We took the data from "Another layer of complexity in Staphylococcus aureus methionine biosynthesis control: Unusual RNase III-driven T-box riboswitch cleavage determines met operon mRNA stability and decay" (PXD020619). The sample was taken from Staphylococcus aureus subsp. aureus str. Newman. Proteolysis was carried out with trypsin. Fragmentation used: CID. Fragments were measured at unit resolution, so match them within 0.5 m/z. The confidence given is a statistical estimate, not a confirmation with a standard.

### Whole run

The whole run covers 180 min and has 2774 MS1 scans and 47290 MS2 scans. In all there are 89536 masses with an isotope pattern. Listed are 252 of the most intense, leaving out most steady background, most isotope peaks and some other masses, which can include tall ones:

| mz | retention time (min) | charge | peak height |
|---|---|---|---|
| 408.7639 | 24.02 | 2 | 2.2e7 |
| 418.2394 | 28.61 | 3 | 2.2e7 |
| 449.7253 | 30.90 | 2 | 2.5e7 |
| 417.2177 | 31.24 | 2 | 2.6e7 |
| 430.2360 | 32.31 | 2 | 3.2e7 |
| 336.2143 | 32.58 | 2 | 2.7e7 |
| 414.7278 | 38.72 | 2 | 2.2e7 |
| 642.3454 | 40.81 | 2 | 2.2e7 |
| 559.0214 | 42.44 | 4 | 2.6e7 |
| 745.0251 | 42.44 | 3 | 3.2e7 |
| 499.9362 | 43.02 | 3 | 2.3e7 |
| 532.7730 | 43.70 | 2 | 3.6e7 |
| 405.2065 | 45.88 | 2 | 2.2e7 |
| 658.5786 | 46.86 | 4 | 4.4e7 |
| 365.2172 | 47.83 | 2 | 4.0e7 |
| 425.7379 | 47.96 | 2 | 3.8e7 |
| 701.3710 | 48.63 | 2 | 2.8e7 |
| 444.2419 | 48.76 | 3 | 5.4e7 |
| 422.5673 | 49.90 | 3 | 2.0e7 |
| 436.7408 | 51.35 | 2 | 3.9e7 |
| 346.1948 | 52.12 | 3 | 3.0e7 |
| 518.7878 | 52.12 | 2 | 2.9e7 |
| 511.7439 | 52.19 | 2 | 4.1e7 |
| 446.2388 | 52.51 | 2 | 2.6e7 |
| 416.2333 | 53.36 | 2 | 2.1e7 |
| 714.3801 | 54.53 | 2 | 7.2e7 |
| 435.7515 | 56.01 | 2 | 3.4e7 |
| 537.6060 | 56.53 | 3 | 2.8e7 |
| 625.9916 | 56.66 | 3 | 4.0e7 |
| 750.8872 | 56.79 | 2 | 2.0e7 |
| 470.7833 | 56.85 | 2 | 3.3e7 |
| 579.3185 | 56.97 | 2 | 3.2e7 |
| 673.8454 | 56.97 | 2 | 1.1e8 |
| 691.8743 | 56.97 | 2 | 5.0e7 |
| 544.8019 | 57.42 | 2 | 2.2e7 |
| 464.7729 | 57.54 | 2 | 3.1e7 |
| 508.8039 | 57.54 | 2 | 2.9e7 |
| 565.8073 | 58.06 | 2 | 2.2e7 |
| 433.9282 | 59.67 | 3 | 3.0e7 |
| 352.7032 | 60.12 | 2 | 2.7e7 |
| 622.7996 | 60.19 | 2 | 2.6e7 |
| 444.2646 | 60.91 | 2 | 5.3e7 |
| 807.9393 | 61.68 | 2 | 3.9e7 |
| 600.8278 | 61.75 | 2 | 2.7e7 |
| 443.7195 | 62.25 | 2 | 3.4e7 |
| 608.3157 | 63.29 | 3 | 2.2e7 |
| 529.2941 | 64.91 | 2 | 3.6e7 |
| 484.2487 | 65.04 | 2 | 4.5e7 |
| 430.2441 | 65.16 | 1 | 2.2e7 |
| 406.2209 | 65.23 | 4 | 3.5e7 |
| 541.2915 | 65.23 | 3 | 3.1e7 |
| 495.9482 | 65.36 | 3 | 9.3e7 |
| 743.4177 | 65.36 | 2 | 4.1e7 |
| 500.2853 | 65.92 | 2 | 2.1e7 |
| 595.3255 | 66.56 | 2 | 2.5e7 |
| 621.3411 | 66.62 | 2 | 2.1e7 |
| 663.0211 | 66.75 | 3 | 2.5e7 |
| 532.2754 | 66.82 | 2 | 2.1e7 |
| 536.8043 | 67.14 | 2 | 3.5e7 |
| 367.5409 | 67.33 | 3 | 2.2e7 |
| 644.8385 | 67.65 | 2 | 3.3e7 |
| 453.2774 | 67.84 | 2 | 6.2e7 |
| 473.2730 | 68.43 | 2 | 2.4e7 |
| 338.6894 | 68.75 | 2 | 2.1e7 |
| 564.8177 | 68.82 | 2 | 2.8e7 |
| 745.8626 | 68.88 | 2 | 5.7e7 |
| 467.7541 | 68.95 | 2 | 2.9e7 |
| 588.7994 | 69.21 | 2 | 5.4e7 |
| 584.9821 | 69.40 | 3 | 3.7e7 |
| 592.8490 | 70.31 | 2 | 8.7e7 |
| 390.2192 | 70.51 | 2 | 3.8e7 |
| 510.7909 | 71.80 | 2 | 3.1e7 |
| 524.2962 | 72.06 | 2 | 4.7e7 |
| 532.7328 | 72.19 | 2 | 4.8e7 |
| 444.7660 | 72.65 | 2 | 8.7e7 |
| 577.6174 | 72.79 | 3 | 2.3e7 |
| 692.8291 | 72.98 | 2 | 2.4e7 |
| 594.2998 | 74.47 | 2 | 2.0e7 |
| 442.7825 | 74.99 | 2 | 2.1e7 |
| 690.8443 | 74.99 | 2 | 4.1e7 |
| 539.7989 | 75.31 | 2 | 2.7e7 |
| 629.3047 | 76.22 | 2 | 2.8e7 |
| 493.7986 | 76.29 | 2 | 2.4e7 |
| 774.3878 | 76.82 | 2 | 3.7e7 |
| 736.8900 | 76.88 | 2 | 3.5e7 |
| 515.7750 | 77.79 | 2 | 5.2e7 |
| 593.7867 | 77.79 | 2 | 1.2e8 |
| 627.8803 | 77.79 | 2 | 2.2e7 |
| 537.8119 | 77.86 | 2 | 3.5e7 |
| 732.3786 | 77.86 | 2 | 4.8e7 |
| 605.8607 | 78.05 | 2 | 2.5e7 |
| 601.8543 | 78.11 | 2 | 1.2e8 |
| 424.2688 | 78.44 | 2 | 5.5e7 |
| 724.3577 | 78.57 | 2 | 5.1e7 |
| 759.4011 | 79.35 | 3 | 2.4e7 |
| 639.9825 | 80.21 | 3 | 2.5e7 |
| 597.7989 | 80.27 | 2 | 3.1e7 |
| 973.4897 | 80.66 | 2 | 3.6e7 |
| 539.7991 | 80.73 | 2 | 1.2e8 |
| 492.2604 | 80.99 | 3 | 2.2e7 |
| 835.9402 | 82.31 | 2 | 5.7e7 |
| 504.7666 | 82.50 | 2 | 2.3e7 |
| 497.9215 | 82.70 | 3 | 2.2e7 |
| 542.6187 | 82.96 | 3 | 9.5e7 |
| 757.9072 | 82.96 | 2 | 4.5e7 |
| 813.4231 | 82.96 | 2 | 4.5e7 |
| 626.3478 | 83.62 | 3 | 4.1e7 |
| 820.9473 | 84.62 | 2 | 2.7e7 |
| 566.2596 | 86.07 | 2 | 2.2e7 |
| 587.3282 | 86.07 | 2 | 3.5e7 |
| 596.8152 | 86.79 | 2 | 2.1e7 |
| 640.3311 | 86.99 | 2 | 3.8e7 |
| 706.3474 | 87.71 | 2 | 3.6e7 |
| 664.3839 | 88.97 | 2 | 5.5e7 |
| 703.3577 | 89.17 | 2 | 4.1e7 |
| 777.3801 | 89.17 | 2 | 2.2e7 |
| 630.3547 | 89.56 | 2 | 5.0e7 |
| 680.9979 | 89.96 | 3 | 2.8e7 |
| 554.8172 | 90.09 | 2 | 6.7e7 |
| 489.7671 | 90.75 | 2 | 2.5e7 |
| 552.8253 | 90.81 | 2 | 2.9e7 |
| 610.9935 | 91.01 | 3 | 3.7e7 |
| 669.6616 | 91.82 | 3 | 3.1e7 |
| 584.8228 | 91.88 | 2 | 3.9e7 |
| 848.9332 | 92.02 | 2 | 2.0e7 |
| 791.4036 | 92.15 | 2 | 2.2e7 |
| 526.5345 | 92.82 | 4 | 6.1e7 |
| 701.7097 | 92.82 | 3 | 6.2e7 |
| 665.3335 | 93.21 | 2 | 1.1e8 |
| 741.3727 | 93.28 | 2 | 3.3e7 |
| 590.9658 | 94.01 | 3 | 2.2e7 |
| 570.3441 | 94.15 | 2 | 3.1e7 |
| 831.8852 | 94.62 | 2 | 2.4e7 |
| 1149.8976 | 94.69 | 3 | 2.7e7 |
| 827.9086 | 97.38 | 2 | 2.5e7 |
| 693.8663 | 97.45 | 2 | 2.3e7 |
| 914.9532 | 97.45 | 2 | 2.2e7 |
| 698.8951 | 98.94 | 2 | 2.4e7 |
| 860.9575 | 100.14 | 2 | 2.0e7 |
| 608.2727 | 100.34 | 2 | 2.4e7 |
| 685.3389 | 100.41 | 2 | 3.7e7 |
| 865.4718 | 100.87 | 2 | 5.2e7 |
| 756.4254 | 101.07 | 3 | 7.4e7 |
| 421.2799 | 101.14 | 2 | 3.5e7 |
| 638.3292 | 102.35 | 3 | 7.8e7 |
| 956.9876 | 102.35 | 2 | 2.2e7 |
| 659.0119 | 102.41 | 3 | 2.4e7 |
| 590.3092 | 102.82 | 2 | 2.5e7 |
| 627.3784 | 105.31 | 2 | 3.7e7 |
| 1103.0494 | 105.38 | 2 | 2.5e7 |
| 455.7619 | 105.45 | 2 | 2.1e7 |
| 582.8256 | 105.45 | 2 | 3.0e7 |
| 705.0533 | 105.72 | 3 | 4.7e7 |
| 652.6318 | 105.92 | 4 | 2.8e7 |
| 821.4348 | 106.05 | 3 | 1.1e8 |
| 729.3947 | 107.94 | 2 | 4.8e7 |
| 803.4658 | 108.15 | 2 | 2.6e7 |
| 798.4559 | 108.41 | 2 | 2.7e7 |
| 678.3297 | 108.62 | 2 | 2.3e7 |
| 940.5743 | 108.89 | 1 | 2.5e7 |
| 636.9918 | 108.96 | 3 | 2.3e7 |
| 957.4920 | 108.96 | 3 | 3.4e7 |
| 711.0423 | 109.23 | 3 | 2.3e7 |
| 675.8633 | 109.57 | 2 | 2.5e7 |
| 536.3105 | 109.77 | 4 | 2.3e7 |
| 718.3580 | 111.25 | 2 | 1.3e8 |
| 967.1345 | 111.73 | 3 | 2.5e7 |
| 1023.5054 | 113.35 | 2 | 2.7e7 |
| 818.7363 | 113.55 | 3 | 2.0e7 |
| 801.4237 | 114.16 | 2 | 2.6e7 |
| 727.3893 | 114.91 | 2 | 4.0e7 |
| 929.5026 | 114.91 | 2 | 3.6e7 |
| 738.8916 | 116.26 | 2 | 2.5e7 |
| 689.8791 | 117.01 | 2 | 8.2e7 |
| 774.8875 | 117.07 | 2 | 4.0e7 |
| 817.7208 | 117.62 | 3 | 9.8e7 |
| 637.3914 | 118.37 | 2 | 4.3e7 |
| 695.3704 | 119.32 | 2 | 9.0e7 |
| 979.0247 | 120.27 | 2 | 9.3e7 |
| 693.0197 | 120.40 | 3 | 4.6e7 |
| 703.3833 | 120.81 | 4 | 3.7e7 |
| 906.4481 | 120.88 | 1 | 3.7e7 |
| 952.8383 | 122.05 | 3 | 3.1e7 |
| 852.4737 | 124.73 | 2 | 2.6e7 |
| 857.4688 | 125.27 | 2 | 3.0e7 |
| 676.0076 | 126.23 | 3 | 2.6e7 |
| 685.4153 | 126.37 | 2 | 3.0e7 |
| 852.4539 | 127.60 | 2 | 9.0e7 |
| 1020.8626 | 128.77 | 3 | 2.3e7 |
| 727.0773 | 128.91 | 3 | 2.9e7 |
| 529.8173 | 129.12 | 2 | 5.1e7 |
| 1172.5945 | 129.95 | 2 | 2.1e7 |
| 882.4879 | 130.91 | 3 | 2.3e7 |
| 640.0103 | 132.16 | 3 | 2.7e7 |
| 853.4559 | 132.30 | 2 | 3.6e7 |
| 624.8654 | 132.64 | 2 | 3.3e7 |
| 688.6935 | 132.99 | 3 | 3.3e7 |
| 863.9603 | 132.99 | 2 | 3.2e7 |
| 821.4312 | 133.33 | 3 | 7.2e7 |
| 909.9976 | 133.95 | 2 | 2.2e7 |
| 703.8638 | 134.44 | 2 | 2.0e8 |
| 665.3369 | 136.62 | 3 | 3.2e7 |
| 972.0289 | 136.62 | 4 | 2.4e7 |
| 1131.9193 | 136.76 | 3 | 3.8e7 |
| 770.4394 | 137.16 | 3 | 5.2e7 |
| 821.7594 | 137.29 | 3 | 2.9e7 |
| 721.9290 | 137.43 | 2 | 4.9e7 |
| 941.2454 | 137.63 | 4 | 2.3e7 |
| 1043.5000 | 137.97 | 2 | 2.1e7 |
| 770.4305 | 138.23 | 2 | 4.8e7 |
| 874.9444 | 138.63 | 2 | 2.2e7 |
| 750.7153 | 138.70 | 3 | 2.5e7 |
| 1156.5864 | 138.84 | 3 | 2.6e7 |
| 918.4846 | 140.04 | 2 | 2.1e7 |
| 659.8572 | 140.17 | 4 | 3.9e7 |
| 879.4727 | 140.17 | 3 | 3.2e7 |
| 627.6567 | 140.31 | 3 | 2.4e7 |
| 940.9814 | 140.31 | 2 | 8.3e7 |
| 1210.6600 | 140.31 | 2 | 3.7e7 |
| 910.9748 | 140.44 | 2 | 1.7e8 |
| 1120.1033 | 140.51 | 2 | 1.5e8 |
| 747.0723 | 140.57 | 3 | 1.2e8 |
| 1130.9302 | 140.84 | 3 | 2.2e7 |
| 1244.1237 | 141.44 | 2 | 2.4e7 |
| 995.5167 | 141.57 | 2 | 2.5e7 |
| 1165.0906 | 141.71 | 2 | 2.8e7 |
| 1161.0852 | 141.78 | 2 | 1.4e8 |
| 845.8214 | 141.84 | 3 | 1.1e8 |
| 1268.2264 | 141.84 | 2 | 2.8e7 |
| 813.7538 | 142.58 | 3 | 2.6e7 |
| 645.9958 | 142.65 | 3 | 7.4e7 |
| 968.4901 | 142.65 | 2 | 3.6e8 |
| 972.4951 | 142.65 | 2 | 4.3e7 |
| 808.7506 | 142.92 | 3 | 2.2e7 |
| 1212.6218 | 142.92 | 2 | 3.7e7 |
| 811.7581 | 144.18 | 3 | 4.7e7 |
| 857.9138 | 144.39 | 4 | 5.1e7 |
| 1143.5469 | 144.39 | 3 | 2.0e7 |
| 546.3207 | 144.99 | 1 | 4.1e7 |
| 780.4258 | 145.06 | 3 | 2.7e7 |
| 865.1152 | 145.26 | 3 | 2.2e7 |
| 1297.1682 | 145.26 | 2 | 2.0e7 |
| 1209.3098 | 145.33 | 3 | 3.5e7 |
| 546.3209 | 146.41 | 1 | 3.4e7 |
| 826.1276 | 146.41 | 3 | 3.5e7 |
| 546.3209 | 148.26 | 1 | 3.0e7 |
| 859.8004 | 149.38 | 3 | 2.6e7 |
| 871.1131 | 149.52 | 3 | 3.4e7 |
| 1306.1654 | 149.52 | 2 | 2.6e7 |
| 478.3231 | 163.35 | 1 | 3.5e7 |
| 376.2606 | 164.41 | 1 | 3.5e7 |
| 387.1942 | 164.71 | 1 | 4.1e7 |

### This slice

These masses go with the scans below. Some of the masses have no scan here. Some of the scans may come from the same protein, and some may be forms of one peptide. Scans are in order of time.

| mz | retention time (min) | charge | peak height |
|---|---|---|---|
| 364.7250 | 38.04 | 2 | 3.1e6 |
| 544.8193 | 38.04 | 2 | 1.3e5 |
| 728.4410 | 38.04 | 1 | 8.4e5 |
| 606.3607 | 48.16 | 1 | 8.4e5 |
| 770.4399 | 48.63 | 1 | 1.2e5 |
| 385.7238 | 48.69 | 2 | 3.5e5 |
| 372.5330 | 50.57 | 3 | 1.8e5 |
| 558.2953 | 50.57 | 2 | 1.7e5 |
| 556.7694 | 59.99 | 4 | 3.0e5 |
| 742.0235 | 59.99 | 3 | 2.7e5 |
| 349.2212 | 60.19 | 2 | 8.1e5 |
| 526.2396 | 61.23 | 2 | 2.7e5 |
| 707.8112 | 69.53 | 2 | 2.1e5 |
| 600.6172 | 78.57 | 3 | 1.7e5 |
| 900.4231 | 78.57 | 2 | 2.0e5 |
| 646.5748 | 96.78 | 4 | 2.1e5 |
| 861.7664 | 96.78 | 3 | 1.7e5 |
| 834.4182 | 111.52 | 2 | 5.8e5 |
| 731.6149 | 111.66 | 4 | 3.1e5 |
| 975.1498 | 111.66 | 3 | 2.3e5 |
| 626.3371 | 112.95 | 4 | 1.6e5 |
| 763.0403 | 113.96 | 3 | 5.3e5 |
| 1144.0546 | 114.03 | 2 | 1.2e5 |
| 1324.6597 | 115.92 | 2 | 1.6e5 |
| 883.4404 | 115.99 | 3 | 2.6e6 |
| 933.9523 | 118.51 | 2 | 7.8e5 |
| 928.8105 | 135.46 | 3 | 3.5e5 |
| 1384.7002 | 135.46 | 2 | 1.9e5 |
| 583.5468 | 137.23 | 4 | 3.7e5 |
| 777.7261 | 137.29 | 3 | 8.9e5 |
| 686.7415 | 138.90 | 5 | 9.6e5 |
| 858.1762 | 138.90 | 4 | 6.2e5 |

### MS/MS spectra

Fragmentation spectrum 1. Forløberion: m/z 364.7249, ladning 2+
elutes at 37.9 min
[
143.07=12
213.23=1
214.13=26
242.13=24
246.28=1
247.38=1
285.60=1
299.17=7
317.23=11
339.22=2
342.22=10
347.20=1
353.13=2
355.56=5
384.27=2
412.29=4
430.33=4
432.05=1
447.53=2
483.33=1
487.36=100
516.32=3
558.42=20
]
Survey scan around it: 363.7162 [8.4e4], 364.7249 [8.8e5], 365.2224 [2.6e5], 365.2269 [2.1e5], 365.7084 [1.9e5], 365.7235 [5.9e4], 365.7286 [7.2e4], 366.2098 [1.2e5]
Best match: [Carbamidomethyl]-IAGIAAR
Est. probability: 85%
Next best: none
From: Alkaline shock protein 23 (asp23, P0A0P8)
Fragment ions: {"a1": 143.07, "a2": 214.13, "b2": 242.13, "y3": 317.23, "a4": 384.27, "b4": 412.29, "y4": 430.33, "b5": 483.33, "y5": 487.36, "y6": 558.42}

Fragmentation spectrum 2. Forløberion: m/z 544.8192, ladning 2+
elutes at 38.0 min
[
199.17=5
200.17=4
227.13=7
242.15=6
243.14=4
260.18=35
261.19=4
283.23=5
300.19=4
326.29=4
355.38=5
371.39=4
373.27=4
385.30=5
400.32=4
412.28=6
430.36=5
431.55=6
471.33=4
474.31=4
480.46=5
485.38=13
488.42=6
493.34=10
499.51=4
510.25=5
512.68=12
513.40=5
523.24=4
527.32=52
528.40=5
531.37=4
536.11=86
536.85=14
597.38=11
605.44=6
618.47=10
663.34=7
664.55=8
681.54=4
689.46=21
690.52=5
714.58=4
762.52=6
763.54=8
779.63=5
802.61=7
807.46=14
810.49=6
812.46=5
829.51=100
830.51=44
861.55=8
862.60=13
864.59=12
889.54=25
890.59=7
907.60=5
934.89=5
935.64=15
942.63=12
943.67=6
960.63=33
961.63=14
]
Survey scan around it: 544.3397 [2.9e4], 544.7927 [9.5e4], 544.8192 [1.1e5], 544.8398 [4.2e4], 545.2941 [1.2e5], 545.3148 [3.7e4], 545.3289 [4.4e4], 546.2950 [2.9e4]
Best match: KASIASGVDIK
Est. probability: 99%
Next best: none
From: Cell division protein FtsA (ftsA, P63764)
Fragment ions: {"y2": 260.18, "b4": 400.32, "b5": 471.33, "y4": 474.31, "y5-H2O": 513.40, "y5": 531.37, "prec-H2O 2+": 536.11, "b7-H2O": 597.38, "y6": 618.47, "y7": 689.46, "y7 M+1": 690.52, "b8": 714.58, "y8": 802.61, "b9-NH3": 812.46, "b9": 829.51, "b9 M+1": 830.51, "y9": 889.54, "y9 M+1": 890.59, "b10": 942.63, "y10": 960.63, "y10 M+1": 961.63}

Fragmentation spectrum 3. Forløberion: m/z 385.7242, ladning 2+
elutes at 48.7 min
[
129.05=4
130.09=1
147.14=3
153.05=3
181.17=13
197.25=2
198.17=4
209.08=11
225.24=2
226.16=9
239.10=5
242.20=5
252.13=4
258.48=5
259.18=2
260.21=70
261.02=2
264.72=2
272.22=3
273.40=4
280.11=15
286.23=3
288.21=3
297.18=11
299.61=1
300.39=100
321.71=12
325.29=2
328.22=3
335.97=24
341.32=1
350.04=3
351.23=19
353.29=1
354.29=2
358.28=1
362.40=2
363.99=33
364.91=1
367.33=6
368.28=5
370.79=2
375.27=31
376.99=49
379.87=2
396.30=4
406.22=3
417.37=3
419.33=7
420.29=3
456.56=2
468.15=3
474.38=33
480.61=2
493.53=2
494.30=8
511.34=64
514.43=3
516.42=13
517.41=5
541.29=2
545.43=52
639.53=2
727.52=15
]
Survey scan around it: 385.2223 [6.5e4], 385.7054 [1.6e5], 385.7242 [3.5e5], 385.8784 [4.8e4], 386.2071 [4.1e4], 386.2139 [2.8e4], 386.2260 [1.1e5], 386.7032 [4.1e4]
Best match: [Delta:H(2)C(2)]-QAAVDLK
Est. probability: 90%
Next best: none
From: Alkaline shock protein 23 (asp23, P0A0P8)
Fragment ions: {"y1-H2O": 129.05, "y1": 147.14, "a2": 198.17, "b2-NH3": 209.08, "b2": 226.16, "y2-H2O": 242.20, "y2": 260.21, "b3-NH3": 280.11, "b3": 297.18, "y3": 375.27, "prec-H2O 2+": 376.99, "b4": 396.30, "y4": 474.38, "b5-NH3": 494.30, "b5": 511.34, "y5": 545.43}

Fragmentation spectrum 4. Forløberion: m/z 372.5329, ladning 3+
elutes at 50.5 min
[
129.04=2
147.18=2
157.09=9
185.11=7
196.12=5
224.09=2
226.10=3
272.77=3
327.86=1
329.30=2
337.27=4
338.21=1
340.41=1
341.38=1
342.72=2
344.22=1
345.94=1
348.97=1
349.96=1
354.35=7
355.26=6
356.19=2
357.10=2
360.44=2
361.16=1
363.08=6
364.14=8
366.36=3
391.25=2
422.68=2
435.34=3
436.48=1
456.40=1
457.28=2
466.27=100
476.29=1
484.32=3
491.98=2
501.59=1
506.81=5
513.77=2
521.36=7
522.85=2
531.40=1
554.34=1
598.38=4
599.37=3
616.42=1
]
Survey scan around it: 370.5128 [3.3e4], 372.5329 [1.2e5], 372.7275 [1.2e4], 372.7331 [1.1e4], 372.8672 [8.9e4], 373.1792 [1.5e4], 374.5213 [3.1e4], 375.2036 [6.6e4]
Best match: AISGGADFIHK
Est. probability: 99%
Next best: none
From: Mannosyl-glycoprotein endo-beta-N-acetylglucosamidase (NWMN_1667, A0A0H3KH72)
Fragment ions: {"y1": 147.18, "a2": 157.09, "b2": 185.11, "y8 2+": 422.68, "b6": 457.28, "y9 2+": 466.27}

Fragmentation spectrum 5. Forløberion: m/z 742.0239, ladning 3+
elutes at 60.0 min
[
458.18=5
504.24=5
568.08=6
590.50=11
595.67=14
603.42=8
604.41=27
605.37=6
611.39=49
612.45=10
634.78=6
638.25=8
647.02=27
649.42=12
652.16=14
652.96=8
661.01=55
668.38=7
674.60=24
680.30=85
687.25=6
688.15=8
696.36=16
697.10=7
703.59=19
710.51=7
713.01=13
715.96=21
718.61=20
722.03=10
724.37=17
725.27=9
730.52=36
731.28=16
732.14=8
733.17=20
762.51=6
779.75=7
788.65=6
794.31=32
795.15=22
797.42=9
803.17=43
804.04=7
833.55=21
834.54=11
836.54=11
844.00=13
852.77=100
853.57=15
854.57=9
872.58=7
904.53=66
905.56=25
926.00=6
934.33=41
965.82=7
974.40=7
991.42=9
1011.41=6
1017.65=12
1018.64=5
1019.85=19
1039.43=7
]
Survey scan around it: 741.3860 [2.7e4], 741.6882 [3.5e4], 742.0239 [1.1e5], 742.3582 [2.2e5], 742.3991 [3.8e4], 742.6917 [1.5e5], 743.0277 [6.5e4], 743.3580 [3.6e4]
Best match: ADGNYVQAHNHIAALNEQMK
Est. probability: 99%
Next best: none
From: Septation ring formation regulator EzrA (ezrA, A6QHQ1)
Fragment ions: {"b5-NH3": 504.24, "b11 2+": 604.41, "y11 2+": 634.78, "y5": 649.42, "b12 2+": 661.01, "y18 3+": 680.30, "b13 2+": 696.36, "y12 2+": 703.59, "y19 3+": 718.61, "y6": 762.51, "b15 2+": 788.65, "y14 2+": 803.17, "y7": 833.55, "y7 M+1": 834.54, "b16-H2O 2+": 836.54, "y15 2+": 852.77, "y8": 904.53, "y8 M+1": 905.56, "y16 2+": 934.33, "y17 2+": 991.42, "y9": 1017.65, "y9 M+1": 1018.64, "y18 2+": 1019.85, "b19 2+": 1039.43}

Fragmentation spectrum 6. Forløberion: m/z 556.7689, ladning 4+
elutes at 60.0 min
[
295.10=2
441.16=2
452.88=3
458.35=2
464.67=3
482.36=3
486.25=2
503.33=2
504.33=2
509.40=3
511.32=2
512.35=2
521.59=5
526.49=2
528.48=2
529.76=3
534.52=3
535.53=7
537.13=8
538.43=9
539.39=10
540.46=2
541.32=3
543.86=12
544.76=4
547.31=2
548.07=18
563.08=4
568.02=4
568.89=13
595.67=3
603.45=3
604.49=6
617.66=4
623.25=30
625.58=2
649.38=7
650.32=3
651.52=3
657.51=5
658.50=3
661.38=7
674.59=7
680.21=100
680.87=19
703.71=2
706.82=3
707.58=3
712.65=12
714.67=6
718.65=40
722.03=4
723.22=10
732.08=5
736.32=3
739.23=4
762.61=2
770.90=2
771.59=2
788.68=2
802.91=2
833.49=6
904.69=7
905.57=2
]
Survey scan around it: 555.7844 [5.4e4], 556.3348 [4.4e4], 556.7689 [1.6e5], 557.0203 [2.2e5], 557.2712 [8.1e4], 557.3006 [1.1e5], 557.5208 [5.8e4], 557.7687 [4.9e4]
The same neutral mass as scan 5, at another charge and at about the same time. Recurring here: that scan's y6, y8, y18 3+ and y19 3+.
Best match: ADGNYVQAHNHIAALNEQMK
Est. probability: 99%
Next best: none
From: Septation ring formation regulator EzrA (ezrA, A6QHQ1)
Fragment ions: {"y4": 535.53, "y15 3+ or y10-H2O 2+": 568.89, "y16 3+": 623.25, "y18 3+": 680.21, "y19-H2O 3+": 712.65, "y19 3+": 718.65, "b14-H2O 2+": 723.22, "y6": 762.61, "y8": 904.69, "y8 M+1": 905.57}

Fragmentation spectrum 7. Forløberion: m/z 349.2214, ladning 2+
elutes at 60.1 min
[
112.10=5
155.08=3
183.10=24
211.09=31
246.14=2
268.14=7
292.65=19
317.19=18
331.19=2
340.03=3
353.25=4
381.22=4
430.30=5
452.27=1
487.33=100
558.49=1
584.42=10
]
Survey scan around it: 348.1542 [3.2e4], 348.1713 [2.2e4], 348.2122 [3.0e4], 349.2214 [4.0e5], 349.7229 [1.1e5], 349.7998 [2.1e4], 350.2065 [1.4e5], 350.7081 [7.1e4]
Relative to scan 1, the neutral mass is about 31.01 Da lighter. Shared peaks include scan 1's y3, y4 and y5. Moved by the same mass: that scan's b2 to 211.09, b4 to 381.22, b5 to 452.27.
Best match: [Delta:H(2)C(2)]-IAGIAAR
Est. probability: 65%
Next best: none
From: Alkaline shock protein 23 (asp23, P0A0P8), if the peptide is right
Fragment ions: {"a1": 112.10, "a2": 183.10, "b2": 211.09, "y2": 246.14, "b3": 268.14, "y3": 317.19, "a4": 353.25, "b4": 381.22, "y4": 430.30, "b5": 452.27, "y5": 487.33}

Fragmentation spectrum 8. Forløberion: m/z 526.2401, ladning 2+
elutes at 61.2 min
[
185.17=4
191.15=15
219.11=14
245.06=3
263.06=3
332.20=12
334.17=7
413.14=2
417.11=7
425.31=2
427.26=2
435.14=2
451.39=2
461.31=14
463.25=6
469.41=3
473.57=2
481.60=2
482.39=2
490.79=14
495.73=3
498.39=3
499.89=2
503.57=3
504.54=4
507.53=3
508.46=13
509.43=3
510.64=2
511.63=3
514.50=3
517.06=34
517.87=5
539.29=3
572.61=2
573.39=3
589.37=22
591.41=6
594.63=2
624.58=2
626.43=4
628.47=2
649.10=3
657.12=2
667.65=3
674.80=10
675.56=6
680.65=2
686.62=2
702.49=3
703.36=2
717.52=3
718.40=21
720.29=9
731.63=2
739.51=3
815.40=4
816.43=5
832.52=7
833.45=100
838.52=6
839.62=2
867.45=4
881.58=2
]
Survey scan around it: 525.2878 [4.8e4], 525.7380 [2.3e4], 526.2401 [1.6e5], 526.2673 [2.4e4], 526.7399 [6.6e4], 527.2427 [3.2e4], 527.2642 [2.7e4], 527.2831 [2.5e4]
Best match: AFDEQEFR[Label:13C(6)15N(4)]
Est. probability: 99%
Next best: none
From: Uncharacterized protein SAV1226 (SAV1226, Q99UP2)
Fragment ions: {"y1": 185.17, "a2": 191.15, "b2": 219.11, "y2": 332.20, "b3": 334.17, "y3": 461.31, "b4": 463.25, "y7 2+": 490.79, "prec-H2O 2+": 517.06, "y4": 589.37, "b5": 591.41, "y5": 718.40, "b6": 720.29, "y6-H2O": 815.40, "y6-NH3": 816.43, "y6": 833.45, "b7": 867.45}

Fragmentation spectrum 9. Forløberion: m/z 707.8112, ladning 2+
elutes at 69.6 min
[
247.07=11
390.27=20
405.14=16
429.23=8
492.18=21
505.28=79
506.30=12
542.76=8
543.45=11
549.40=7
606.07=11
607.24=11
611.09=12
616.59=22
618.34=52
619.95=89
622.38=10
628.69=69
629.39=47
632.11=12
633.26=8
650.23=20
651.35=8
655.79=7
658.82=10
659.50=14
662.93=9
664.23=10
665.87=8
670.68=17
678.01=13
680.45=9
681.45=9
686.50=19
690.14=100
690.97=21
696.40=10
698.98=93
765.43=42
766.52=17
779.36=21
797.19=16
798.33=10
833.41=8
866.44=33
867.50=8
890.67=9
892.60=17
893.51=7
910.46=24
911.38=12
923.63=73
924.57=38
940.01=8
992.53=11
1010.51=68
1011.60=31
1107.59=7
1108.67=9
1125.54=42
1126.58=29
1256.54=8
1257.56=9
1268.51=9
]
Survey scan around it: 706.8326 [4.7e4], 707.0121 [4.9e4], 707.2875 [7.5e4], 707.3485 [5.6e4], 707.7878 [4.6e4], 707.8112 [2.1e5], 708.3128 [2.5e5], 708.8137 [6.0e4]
Best match: SAMDSGTFIDNEK
Est. probability: 99%
Next best: none
From: Mannosyl-glycoprotein endo-beta-N-acetylglucosamidase (NWMN_1667, A0A0H3KH72)
Fragment ions: {"y3": 390.27, "b4": 405.14, "b5": 492.18, "y4": 505.28, "y4 M+1": 506.30, "b6": 549.40, "y5": 618.34, "y11 2+": 628.69, "b7": 650.23, "b7 M+1": 651.35, "y12 2+": 664.23, "prec-H2O 2+": 698.98, "y6": 765.43, "y6 M+1": 766.52, "b8-H2O": 779.36, "y7": 866.44, "y7 M+1": 867.50, "b9": 910.46, "b9 M+1": 911.38, "y8": 923.63, "y8 M+1": 924.57, "y9-H2O": 992.53, "y9": 1010.51, "y9 M+1": 1011.60, "y10-H2O": 1107.59, "y10": 1125.54, "y10 M+1": 1126.58, "y11": 1256.54, "b12": 1268.51}

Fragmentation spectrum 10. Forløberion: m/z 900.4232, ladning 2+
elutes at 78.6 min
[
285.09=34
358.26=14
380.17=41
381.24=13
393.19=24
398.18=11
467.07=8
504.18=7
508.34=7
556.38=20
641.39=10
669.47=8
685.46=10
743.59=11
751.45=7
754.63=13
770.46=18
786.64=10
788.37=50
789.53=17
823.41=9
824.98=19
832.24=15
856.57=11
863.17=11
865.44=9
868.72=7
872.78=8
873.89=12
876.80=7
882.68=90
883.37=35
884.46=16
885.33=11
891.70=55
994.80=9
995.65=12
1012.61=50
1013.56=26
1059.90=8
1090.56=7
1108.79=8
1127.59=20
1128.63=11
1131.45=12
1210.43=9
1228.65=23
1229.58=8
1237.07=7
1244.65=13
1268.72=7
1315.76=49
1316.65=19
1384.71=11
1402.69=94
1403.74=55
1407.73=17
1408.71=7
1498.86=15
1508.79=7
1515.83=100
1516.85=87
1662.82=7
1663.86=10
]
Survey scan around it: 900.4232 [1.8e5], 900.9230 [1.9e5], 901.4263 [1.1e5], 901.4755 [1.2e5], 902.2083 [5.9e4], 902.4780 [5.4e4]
Best match: HFLSSTDQNTLYSMR
Est. probability: 99%
Next best: none
From: Mannosyl-glycoprotein endo-beta-N-acetylglucosamidase (NWMN_1667, A0A0H3KH72)
Fragment ions: {"b2": 285.09, "b3-H2O": 380.17, "b3-H2O M+1": 381.24, "y3": 393.19, "b3": 398.18, "y4": 556.38, "y5": 669.47, "y6": 770.46, "b7": 788.37, "b7 M+1": 789.53, "y14 2+": 832.24, "prec-H2O 2+": 891.70, "y8": 1012.61, "y9": 1127.59, "y9 M+1": 1128.63, "b10": 1131.45, "y10": 1228.65, "y10 M+1": 1229.58, "b11": 1244.65, "y11": 1315.76, "y11 M+1": 1316.65, "y12-H2O": 1384.71, "y12": 1402.69, "y12 M+1": 1403.74, "b12": 1407.73, "b12 M+1": 1408.71, "y13": 1515.83, "y13 M+1": 1516.85, "y14": 1662.82}

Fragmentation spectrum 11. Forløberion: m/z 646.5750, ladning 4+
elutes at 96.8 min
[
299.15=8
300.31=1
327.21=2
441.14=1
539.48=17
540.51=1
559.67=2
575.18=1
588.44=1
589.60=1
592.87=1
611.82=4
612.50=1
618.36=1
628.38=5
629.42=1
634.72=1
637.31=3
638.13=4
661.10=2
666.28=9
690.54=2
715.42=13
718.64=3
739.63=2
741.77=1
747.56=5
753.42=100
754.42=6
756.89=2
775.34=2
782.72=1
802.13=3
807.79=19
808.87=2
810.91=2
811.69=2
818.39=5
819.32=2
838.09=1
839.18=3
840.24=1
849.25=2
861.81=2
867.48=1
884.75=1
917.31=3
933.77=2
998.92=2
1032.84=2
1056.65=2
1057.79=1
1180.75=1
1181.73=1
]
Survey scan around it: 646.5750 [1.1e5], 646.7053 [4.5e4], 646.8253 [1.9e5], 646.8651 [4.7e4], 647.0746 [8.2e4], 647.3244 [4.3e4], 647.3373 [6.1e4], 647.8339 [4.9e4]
Best match: YYNFYGVGALDKDPIKTGAEYAK
Est. probability: 99%
Next best: none
From: Mannosyl-glycoprotein endo-beta-N-acetylglucosamidase (NWMN_1667, A0A0H3KH72)
Fragment ions: {"a2": 299.15, "b2": 327.21, "y10 2+": 539.48, "y18 3+": 611.82, "y12 2+": 661.10, "y19 3+": 666.28, "y20 3+": 715.42, "y13 2+": 718.64, "y21 3+": 753.42, "y22 3+": 807.79, "y16 2+": 839.18, "y18 2+": 917.31, "y19 2+": 998.92}

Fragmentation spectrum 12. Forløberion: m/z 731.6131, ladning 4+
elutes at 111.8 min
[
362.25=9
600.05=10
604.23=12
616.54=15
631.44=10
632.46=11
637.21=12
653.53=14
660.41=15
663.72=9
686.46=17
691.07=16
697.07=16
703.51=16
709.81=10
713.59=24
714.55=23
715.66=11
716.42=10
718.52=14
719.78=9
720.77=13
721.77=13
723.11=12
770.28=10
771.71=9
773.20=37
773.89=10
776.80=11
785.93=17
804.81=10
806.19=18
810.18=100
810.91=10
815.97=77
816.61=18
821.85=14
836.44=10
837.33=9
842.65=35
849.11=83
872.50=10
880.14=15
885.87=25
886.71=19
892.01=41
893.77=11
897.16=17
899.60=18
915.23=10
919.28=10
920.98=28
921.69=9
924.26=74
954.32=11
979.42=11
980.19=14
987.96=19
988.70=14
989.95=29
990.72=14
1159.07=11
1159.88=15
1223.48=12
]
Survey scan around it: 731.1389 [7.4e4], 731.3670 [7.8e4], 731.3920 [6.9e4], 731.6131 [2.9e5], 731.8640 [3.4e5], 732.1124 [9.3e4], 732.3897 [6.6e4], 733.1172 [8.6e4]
Best match: YSEVQDNLQYLEDHVTVINDK[Label:13C(6)15N(2)]QEK[Label:13C(6)15N(2)]
Est. probability: 99%
Next best: none
From: Septation ring formation regulator EzrA (ezrA, A6QHQ1)
Fragment ions: {"y19 3+": 773.20, "y13 2+": 785.93, "y20 3+": 815.97, "b7": 836.44, "y14 2+": 842.65, "y21 3+": 849.11, "y7-H2O": 872.50, "y22 3+": 892.01, "y15 2+": 924.26, "y16 2+": 987.96, "y19 2+": 1159.07, "b10-NH3 or y20 2+": 1223.48}

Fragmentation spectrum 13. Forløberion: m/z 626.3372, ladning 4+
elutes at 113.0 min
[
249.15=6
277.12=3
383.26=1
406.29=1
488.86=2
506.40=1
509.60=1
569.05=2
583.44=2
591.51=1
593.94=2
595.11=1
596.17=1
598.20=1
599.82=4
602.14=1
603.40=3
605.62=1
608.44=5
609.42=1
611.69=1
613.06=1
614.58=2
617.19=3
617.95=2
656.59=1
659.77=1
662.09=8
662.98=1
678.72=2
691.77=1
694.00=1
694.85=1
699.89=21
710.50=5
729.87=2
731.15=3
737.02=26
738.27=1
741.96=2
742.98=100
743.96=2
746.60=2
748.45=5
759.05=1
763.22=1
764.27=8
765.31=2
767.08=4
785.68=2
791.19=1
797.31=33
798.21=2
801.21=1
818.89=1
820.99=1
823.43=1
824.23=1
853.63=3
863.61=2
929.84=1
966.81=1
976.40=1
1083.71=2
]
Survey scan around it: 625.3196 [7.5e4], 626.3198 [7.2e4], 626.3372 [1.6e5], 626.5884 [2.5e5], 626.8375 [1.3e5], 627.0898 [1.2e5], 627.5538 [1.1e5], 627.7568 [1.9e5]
Best match: LYELSNHLLTINDIVPNKYDK
Est. probability: 99%
Next best: none
From: DNA repair protein RecN (recN, A0A0H3KCW4)
Fragment ions: {"a2": 249.15, "b2": 277.12, "y10 2+": 603.40, "y17 3+": 662.09, "y18 3+": 699.89, "y12 2+": 710.50, "y19-H2O 3+": 737.02, "y19 3+": 742.98, "y6 or b13 2+": 764.27, "y13 2+": 767.08, "y20 3+": 797.31}

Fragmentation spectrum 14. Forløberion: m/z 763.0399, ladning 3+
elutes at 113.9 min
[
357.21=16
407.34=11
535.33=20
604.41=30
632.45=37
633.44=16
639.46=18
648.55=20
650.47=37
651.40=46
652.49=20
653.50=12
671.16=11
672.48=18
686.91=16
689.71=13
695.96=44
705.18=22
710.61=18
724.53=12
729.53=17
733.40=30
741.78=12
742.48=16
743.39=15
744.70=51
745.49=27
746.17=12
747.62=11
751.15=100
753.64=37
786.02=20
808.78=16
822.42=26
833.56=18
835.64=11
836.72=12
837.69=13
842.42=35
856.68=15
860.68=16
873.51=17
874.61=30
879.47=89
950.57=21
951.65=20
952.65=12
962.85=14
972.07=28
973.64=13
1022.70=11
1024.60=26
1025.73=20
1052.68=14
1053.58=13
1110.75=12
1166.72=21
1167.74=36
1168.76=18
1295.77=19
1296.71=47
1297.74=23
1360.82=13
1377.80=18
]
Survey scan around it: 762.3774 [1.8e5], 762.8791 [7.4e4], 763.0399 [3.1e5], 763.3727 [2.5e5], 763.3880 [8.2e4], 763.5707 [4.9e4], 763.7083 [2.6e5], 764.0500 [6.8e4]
Best match: TYNLHFFTPSSIGAFGDSTPK
Est. probability: 90%
Next best: none
From: Uncharacterized epimerase/dehydratase SAV0553 (SAV0553, Q99W56)
Fragment ions: {"y6": 604.41, "y13 2+": 632.45, "b11-H2O 2+": 639.46, "b11 2+": 648.55, "b12-H2O 2+": 695.96, "b12 2+": 705.18, "b13-H2O 2+": 724.53, "b13 2+ or y7-H2O": 733.40, "y15-H2O 2+": 747.62, "y8": 822.42, "b15-H2O 2+": 833.56, "b15 2+": 842.42, "y9": 879.47, "b18 2+": 972.07, "b19 2+": 1022.70, "b8": 1024.60, "b8 M+1": 1025.73, "y12": 1166.72, "b11": 1295.77}

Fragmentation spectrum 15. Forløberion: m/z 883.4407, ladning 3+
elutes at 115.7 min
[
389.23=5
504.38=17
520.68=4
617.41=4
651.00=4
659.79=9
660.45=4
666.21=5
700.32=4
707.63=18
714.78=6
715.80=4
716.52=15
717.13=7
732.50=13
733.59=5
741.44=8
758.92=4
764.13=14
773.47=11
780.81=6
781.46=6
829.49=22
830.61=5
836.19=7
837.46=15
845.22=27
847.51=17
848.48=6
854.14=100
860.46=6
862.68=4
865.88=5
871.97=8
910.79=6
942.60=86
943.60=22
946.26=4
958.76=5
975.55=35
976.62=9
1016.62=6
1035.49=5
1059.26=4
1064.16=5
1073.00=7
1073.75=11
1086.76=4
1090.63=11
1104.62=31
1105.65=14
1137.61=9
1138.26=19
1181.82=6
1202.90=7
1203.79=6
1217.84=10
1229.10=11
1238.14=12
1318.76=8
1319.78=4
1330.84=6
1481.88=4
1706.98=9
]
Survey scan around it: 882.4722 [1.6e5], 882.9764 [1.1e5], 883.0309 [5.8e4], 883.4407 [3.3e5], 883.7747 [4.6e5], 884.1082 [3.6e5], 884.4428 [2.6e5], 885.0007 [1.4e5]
Best match: SRLDEVEIPYQTLEQDDIESIR
Est. probability: 99%
Next best: none
From: Uncharacterized protein (NWMN_1324, A0A0H3KGE4)
Fragment ions: {"y4": 504.38, "y5": 617.41, "y11-H2O 2+": 651.00, "y11 2+": 659.79, "b11 2+": 666.21, "b6": 700.32, "b12-H2O 2+": 707.63, "b12 2+": 716.52, "y6": 732.50, "y6 M+1": 733.59, "b13-H2O 2+": 764.13, "b7": 829.49, "b7 M+1": 830.61, "b14 2+": 837.46, "y14-H2O 2+": 845.22, "y7": 847.51, "y7 M+1": 848.48, "y14 2+": 854.14, "y15 2+": 910.79, "b8": 942.60, "b8 M+1": 943.60, "y8": 975.55, "y8 M+1": 976.62, "b17 2+": 1016.62, "b18-H2O 2+": 1064.16, "y9": 1104.62, "y9 M+1": 1105.65, "b19 2+ or y19-H2O 2+": 1137.61, "y10": 1217.84, "y11": 1318.76, "y11 M+1": 1319.78, "b11": 1330.84, "y14": 1706.98}

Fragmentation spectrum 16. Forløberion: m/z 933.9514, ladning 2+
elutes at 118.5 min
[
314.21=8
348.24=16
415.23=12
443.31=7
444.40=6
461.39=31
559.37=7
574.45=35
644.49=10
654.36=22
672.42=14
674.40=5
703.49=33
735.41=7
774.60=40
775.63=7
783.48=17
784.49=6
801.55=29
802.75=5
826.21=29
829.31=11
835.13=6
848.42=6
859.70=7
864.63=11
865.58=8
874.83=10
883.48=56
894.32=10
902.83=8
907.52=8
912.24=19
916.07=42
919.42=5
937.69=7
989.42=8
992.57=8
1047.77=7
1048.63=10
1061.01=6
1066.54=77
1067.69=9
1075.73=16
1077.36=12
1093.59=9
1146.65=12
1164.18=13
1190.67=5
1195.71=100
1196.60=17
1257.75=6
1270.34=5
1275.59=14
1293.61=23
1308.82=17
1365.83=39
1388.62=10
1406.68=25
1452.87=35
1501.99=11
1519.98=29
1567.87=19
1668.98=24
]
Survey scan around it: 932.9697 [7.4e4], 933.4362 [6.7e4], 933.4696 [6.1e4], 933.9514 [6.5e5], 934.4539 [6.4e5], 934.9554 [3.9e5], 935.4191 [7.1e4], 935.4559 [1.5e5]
Best match: TPTDSGLEEYAEILSNK
Est. probability: 99%
Next best: none
From: Uncharacterized protein (NWMN_1324, A0A0H3KGE4)
Fragment ions: {"y3": 348.24, "b4": 415.23, "y4-H2O": 443.31, "y4": 461.39, "b6": 559.37, "y5": 574.45, "a7": 644.49, "b7-H2O": 654.36, "b7": 672.42, "y12-H2O 2+": 674.40, "y6": 703.49, "y7": 774.60, "y7 M+1": 775.63, "b8-H2O": 783.48, "b8": 801.55, "b8 M+1": 802.75, "y15-H2O 2+": 826.21, "y15 2+": 835.13, "y16 2+": 883.48, "y8": 937.69, "y9-H2O": 1048.63, "y9": 1066.54, "y9 M+1": 1067.69, "b10": 1093.59, "b11-H2O": 1146.65, "y10": 1195.71, "y10 M+1": 1196.60, "b12-H2O": 1275.59, "b12": 1293.61, "y11": 1308.82, "y12": 1365.83, "b13": 1406.68, "y13": 1452.87, "b14": 1519.98, "y14": 1567.87, "y15": 1668.98}

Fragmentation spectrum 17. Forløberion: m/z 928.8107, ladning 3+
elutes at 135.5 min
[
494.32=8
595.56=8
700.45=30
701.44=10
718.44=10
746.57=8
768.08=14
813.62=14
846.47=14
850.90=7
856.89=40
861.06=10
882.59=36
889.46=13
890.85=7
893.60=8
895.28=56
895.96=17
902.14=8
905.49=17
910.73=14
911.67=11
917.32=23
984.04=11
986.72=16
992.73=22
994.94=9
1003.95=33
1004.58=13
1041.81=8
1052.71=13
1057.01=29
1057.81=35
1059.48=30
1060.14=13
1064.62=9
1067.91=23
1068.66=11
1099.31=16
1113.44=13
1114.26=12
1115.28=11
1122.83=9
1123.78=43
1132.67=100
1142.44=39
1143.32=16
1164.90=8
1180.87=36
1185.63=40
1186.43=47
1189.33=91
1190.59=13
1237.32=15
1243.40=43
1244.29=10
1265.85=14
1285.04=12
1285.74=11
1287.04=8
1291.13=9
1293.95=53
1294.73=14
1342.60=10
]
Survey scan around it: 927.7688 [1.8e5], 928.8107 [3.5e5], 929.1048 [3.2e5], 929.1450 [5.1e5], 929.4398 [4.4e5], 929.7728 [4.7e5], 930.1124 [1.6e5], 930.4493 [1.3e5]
Compared with scan 16, this peptide measures about 917.52 Da heavier. Shifted by that mass, divided by the ion's charge: scan 16's y3 to 1265.85 (y11 here), y15 2+ to 1293.95 (y23 2+ here), y16 2+ to 1342.60 (y24 2+ here).
Best match: TPTDSGLEEYAEILSNK[Label:13C(6)15N(2)]DIPFTTVK[Label:13C(6)15N(2)]
Est. probability: 99%
Next best: none
From: Uncharacterized protein (NWMN_1324, A0A0H3KGE4)
Fragment ions: {"y6": 700.45, "y6 M+1": 701.44, "y13 2+": 746.57, "y7": 813.62, "y15 2+": 846.47, "b16 2+": 861.06, "y24 3+": 895.28, "b18 2+": 986.72, "y17 2+": 992.73, "y18 2+": 1057.01, "y9": 1064.62, "y20 2+": 1142.44, "b21 2+": 1164.90, "y21 2+": 1185.63, "y22 2+": 1243.40, "y11": 1265.85, "y23 2+": 1293.95, "y24 2+": 1342.60}

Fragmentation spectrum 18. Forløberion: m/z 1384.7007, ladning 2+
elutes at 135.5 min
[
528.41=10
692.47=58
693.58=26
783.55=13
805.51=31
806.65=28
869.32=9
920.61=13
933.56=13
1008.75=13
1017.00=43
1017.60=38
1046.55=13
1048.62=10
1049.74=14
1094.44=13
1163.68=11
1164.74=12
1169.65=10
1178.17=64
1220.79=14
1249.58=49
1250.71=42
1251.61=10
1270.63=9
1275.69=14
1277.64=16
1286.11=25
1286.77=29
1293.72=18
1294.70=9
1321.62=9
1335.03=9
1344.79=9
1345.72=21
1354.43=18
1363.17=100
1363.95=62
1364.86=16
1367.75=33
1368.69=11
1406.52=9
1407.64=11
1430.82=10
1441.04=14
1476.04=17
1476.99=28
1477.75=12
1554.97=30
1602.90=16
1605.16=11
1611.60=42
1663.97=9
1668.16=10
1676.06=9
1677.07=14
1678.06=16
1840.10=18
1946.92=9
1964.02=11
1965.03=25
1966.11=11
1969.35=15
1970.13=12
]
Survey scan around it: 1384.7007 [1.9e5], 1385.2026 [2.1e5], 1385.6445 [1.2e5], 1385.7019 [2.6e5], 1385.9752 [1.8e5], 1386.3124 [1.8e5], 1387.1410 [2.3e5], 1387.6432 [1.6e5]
Against scan 16, the neutral mass is about 901.50 Da heavier. Recurring here: that scan's b12. Moved by the same mass: that scan's y3 to 1249.58 (y11 here), y4 to 1363.17 (y12 here), y5 to 1476.04 (y13 here), y6 to 1605.16 (y14 here), y7 to 1676.06 (y15 here).
Best match: TPTDSGLEEYAEILSNKDIPFTTVK
Est. probability: 90%
Next best: none
From: Uncharacterized protein (NWMN_1324, A0A0H3KGE4)
Fragment ions: {"y6": 692.47, "y6 M+1": 693.58, "b8-H2O": 783.55, "y7": 805.51, "y8": 920.61, "y9": 1048.62, "b11": 1164.74, "y11": 1249.58, "y11 M+1": 1250.71, "b12-H2O": 1275.69, "b12": 1293.72, "b12 M+1": 1294.70, "y12-H2O": 1344.79, "y12": 1363.17, "y13": 1476.04, "y14": 1605.16, "y15": 1676.06, "b18-NH3": 1946.92, "b18": 1964.02}

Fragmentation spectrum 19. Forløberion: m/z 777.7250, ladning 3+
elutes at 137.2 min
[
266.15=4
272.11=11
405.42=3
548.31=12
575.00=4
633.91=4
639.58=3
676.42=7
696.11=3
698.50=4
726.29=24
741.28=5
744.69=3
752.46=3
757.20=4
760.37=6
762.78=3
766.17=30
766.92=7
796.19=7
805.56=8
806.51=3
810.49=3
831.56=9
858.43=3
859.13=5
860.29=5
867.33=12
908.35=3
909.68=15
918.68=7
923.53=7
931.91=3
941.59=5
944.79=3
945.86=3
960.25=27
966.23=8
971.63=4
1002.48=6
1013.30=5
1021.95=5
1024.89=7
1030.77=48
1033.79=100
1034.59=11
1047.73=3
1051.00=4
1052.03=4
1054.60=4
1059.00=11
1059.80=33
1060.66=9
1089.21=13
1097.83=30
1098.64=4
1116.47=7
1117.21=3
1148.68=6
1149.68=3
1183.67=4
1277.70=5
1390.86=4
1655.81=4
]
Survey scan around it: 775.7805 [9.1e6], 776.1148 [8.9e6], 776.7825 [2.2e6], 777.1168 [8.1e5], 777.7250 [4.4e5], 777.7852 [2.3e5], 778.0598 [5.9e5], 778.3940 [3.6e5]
Best match: HQFGEAASLLETEIEKFEPR
Est. probability: 99%
Next best: none
From: Septation ring formation regulator EzrA (ezrA, A6QHQ1)
Fragment ions: {"b2": 266.15, "y2": 272.11, "y4": 548.31, "y9 2+": 575.00, "y10 2+": 639.58, "y5": 676.42, "y11 2+": 696.11, "y19-H2O 3+": 726.29, "b7": 741.28, "y12 2+": 752.46, "y13 2+": 796.19, "y6": 805.56, "y6 M+1": 806.51, "b8-H2O": 810.49, "y14 2+": 831.56, "y15 2+": 867.33, "y7": 918.68, "b9-H2O": 923.53, "b9": 941.59, "y17 2+": 960.25, "b17 2+": 966.23, "b18 2+": 1030.77, "y18 2+": 1033.79, "y8": 1047.73, "b10": 1054.60, "y19 2+": 1097.83, "y9": 1148.68, "y9 M+1": 1149.68, "b11": 1183.67, "y10": 1277.70, "y11": 1390.86, "b15": 1655.81}

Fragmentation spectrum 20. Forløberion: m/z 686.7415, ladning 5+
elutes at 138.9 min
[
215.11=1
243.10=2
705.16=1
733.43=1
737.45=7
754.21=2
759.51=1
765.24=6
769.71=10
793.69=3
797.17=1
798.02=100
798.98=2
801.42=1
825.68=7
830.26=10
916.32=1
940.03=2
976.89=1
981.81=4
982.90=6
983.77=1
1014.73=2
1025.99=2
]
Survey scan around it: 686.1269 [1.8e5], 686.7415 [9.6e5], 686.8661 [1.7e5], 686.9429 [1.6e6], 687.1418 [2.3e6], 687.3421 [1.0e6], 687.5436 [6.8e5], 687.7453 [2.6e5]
Best match: LELEEANDKLANINDKLDDMYDLIEHEVK
Est. probability: 90%
Next best: none
From: Septation ring formation regulator EzrA (ezrA, A6QHQ1)
Fragment ions: {"y6-NH3": 737.45}

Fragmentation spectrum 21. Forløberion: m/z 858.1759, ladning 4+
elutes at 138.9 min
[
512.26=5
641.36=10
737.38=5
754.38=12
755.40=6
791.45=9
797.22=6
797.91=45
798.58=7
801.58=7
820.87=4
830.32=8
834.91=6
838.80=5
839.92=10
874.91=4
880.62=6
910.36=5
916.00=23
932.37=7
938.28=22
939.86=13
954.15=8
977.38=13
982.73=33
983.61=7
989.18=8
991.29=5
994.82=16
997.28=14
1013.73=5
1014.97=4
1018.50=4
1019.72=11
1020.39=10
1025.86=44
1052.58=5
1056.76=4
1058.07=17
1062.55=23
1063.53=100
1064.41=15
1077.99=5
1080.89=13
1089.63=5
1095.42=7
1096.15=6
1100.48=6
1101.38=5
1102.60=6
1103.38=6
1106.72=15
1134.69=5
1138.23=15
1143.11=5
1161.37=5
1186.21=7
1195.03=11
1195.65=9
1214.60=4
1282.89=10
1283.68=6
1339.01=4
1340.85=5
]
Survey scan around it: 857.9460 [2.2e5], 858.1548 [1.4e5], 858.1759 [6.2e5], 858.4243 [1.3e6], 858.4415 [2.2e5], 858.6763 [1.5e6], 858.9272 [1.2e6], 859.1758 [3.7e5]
Best match: LELEEANDKLANINDKLDDMYDLIEHEVK
Est. probability: 99%
Next best: none
From: Septation ring formation regulator EzrA (ezrA, A6QHQ1)
Fragment ions: {"y4": 512.26, "y5": 641.36, "y6-NH3": 737.38, "y6": 754.38, "y6 M+1": 755.40, "y23 3+": 916.00, "y24 3+": 939.86, "y8 or y25 3+": 982.73, "y16 2+": 989.18, "b18 2+": 1020.39, "y26 3+": 1025.86, "b27 3+": 1062.55, "y27 3+": 1063.53, "y18 2+": 1102.60, "y19 2+": 1138.23, "b20 2+": 1143.11, "y20 2+": 1195.03, "b12": 1340.85}

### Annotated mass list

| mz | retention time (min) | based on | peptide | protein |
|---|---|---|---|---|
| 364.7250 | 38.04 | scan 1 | [Carbamidomethyl]-IAGIAAR | asp23 |
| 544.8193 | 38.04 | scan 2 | KASIASGVDIK | ftsA |
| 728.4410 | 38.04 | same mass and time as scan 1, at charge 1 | [Carbamidomethyl]-IAGIAAR | asp23 |
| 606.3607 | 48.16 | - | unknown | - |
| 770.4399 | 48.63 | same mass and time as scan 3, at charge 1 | [Delta:H(2)C(2)]-QAAVDLK | asp23 |
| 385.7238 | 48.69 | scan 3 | [Delta:H(2)C(2)]-QAAVDLK | asp23 |
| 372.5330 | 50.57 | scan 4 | AISGGADFIHK | Mannosyl-glycoprotein endo-beta-N-acetylglucosamidase (A0A0H3KH72) |
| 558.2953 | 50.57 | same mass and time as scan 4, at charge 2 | AISGGADFIHK | Mannosyl-glycoprotein endo-beta-N-acetylglucosamidase (A0A0H3KH72) |
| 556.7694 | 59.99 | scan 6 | ADGNYVQAHNHIAALNEQMK | ezrA |
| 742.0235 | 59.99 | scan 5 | ADGNYVQAHNHIAALNEQMK | ezrA |
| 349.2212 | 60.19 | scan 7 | [Delta:H(2)C(2)]-IAGIAAR (uncertain) | asp23, if the peptide is right |
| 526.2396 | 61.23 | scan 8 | AFDEQEFR[Label:13C(6)15N(4)] | SAV1226 |
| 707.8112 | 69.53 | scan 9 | SAMDSGTFIDNEK | Mannosyl-glycoprotein endo-beta-N-acetylglucosamidase (A0A0H3KH72) |
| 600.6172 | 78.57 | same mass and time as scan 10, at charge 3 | HFLSSTDQNTLYSMR | Mannosyl-glycoprotein endo-beta-N-acetylglucosamidase (A0A0H3KH72) |
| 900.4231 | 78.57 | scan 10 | HFLSSTDQNTLYSMR | Mannosyl-glycoprotein endo-beta-N-acetylglucosamidase (A0A0H3KH72) |
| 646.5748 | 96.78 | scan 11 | YYNFYGVGALDKDPIKTGAEYAK | Mannosyl-glycoprotein endo-beta-N-acetylglucosamidase (A0A0H3KH72) |
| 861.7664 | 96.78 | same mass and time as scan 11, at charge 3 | YYNFYGVGALDKDPIKTGAEYAK | Mannosyl-glycoprotein endo-beta-N-acetylglucosamidase (A0A0H3KH72) |
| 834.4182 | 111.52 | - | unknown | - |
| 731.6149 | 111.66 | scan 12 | YSEVQDNLQYLEDHVTVINDK[Label:13C(6)15N(2)]QEK[Label:13C(6)15N(2)] | ezrA |
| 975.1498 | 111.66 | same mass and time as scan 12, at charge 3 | YSEVQDNLQYLEDHVTVINDK[Label:13C(6)15N(2)]QEK[Label:13C(6)15N(2)] | ezrA |
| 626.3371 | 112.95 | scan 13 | LYELSNHLLTINDIVPNKYDK | recN |
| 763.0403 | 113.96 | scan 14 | TYNLHFFTPSSIGAFGDSTPK | SAV0553 |
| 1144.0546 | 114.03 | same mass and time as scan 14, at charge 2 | TYNLHFFTPSSIGAFGDSTPK | SAV0553 |
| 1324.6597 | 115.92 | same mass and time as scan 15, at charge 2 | SRLDEVEIPYQTLEQDDIESIR | Uncharacterized protein (A0A0H3KGE4) |
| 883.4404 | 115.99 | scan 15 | SRLDEVEIPYQTLEQDDIESIR | Uncharacterized protein (A0A0H3KGE4) |
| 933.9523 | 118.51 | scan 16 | TPTDSGLEEYAEILSNK | Uncharacterized protein (A0A0H3KGE4) |
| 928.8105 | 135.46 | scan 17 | TPTDSGLEEYAEILSNK[Label:13C(6)15N(2)]DIPFTTVK[Label:13C(6)15N(2)] | Uncharacterized protein (A0A0H3KGE4) |
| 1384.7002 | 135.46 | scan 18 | TPTDSGLEEYAEILSNKDIPFTTVK | Uncharacterized protein (A0A0H3KGE4) |
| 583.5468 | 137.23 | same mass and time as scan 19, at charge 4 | HQFGEAASLLETEIEKFEPR | ezrA |
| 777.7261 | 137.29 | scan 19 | HQFGEAASLLETEIEKFEPR | ezrA |
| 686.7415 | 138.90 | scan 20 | LELEEANDKLANINDKLDDMYDLIEHEVK | ezrA |
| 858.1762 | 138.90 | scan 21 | LELEEANDKLANINDKLDDMYDLIEHEVK | ezrA |

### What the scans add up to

- Scans 1 and 3: 2 peptides of Alkaline shock protein 23 (asp23, P0A0P8). These scans cover residues 52-58 and 96-102 of its 169 residues. Scan 7 may belong here too.
- Scans 4, 9, 10 and 11: 4 peptides of Mannosyl-glycoprotein endo-beta-N-acetylglucosamidase (NWMN_1667, A0A0H3KH72). These scans cover residues 86-98, 174-196 and 206-231 of its 284 residues.
- Scans 5, 6, 12, 19, 20 and 21: 4 peptides of Septation ring formation regulator EzrA (ezrA, A6QHQ1). These scans cover residues 161-180, 189-208, 275-303 and 378-401 of its 564 residues.
- Scans 15, 16, 17 and 18: 3 peptides of Uncharacterized protein (NWMN_1324, A0A0H3KGE4). These scans cover residues 72-96 and 233-254 of its 269 residues.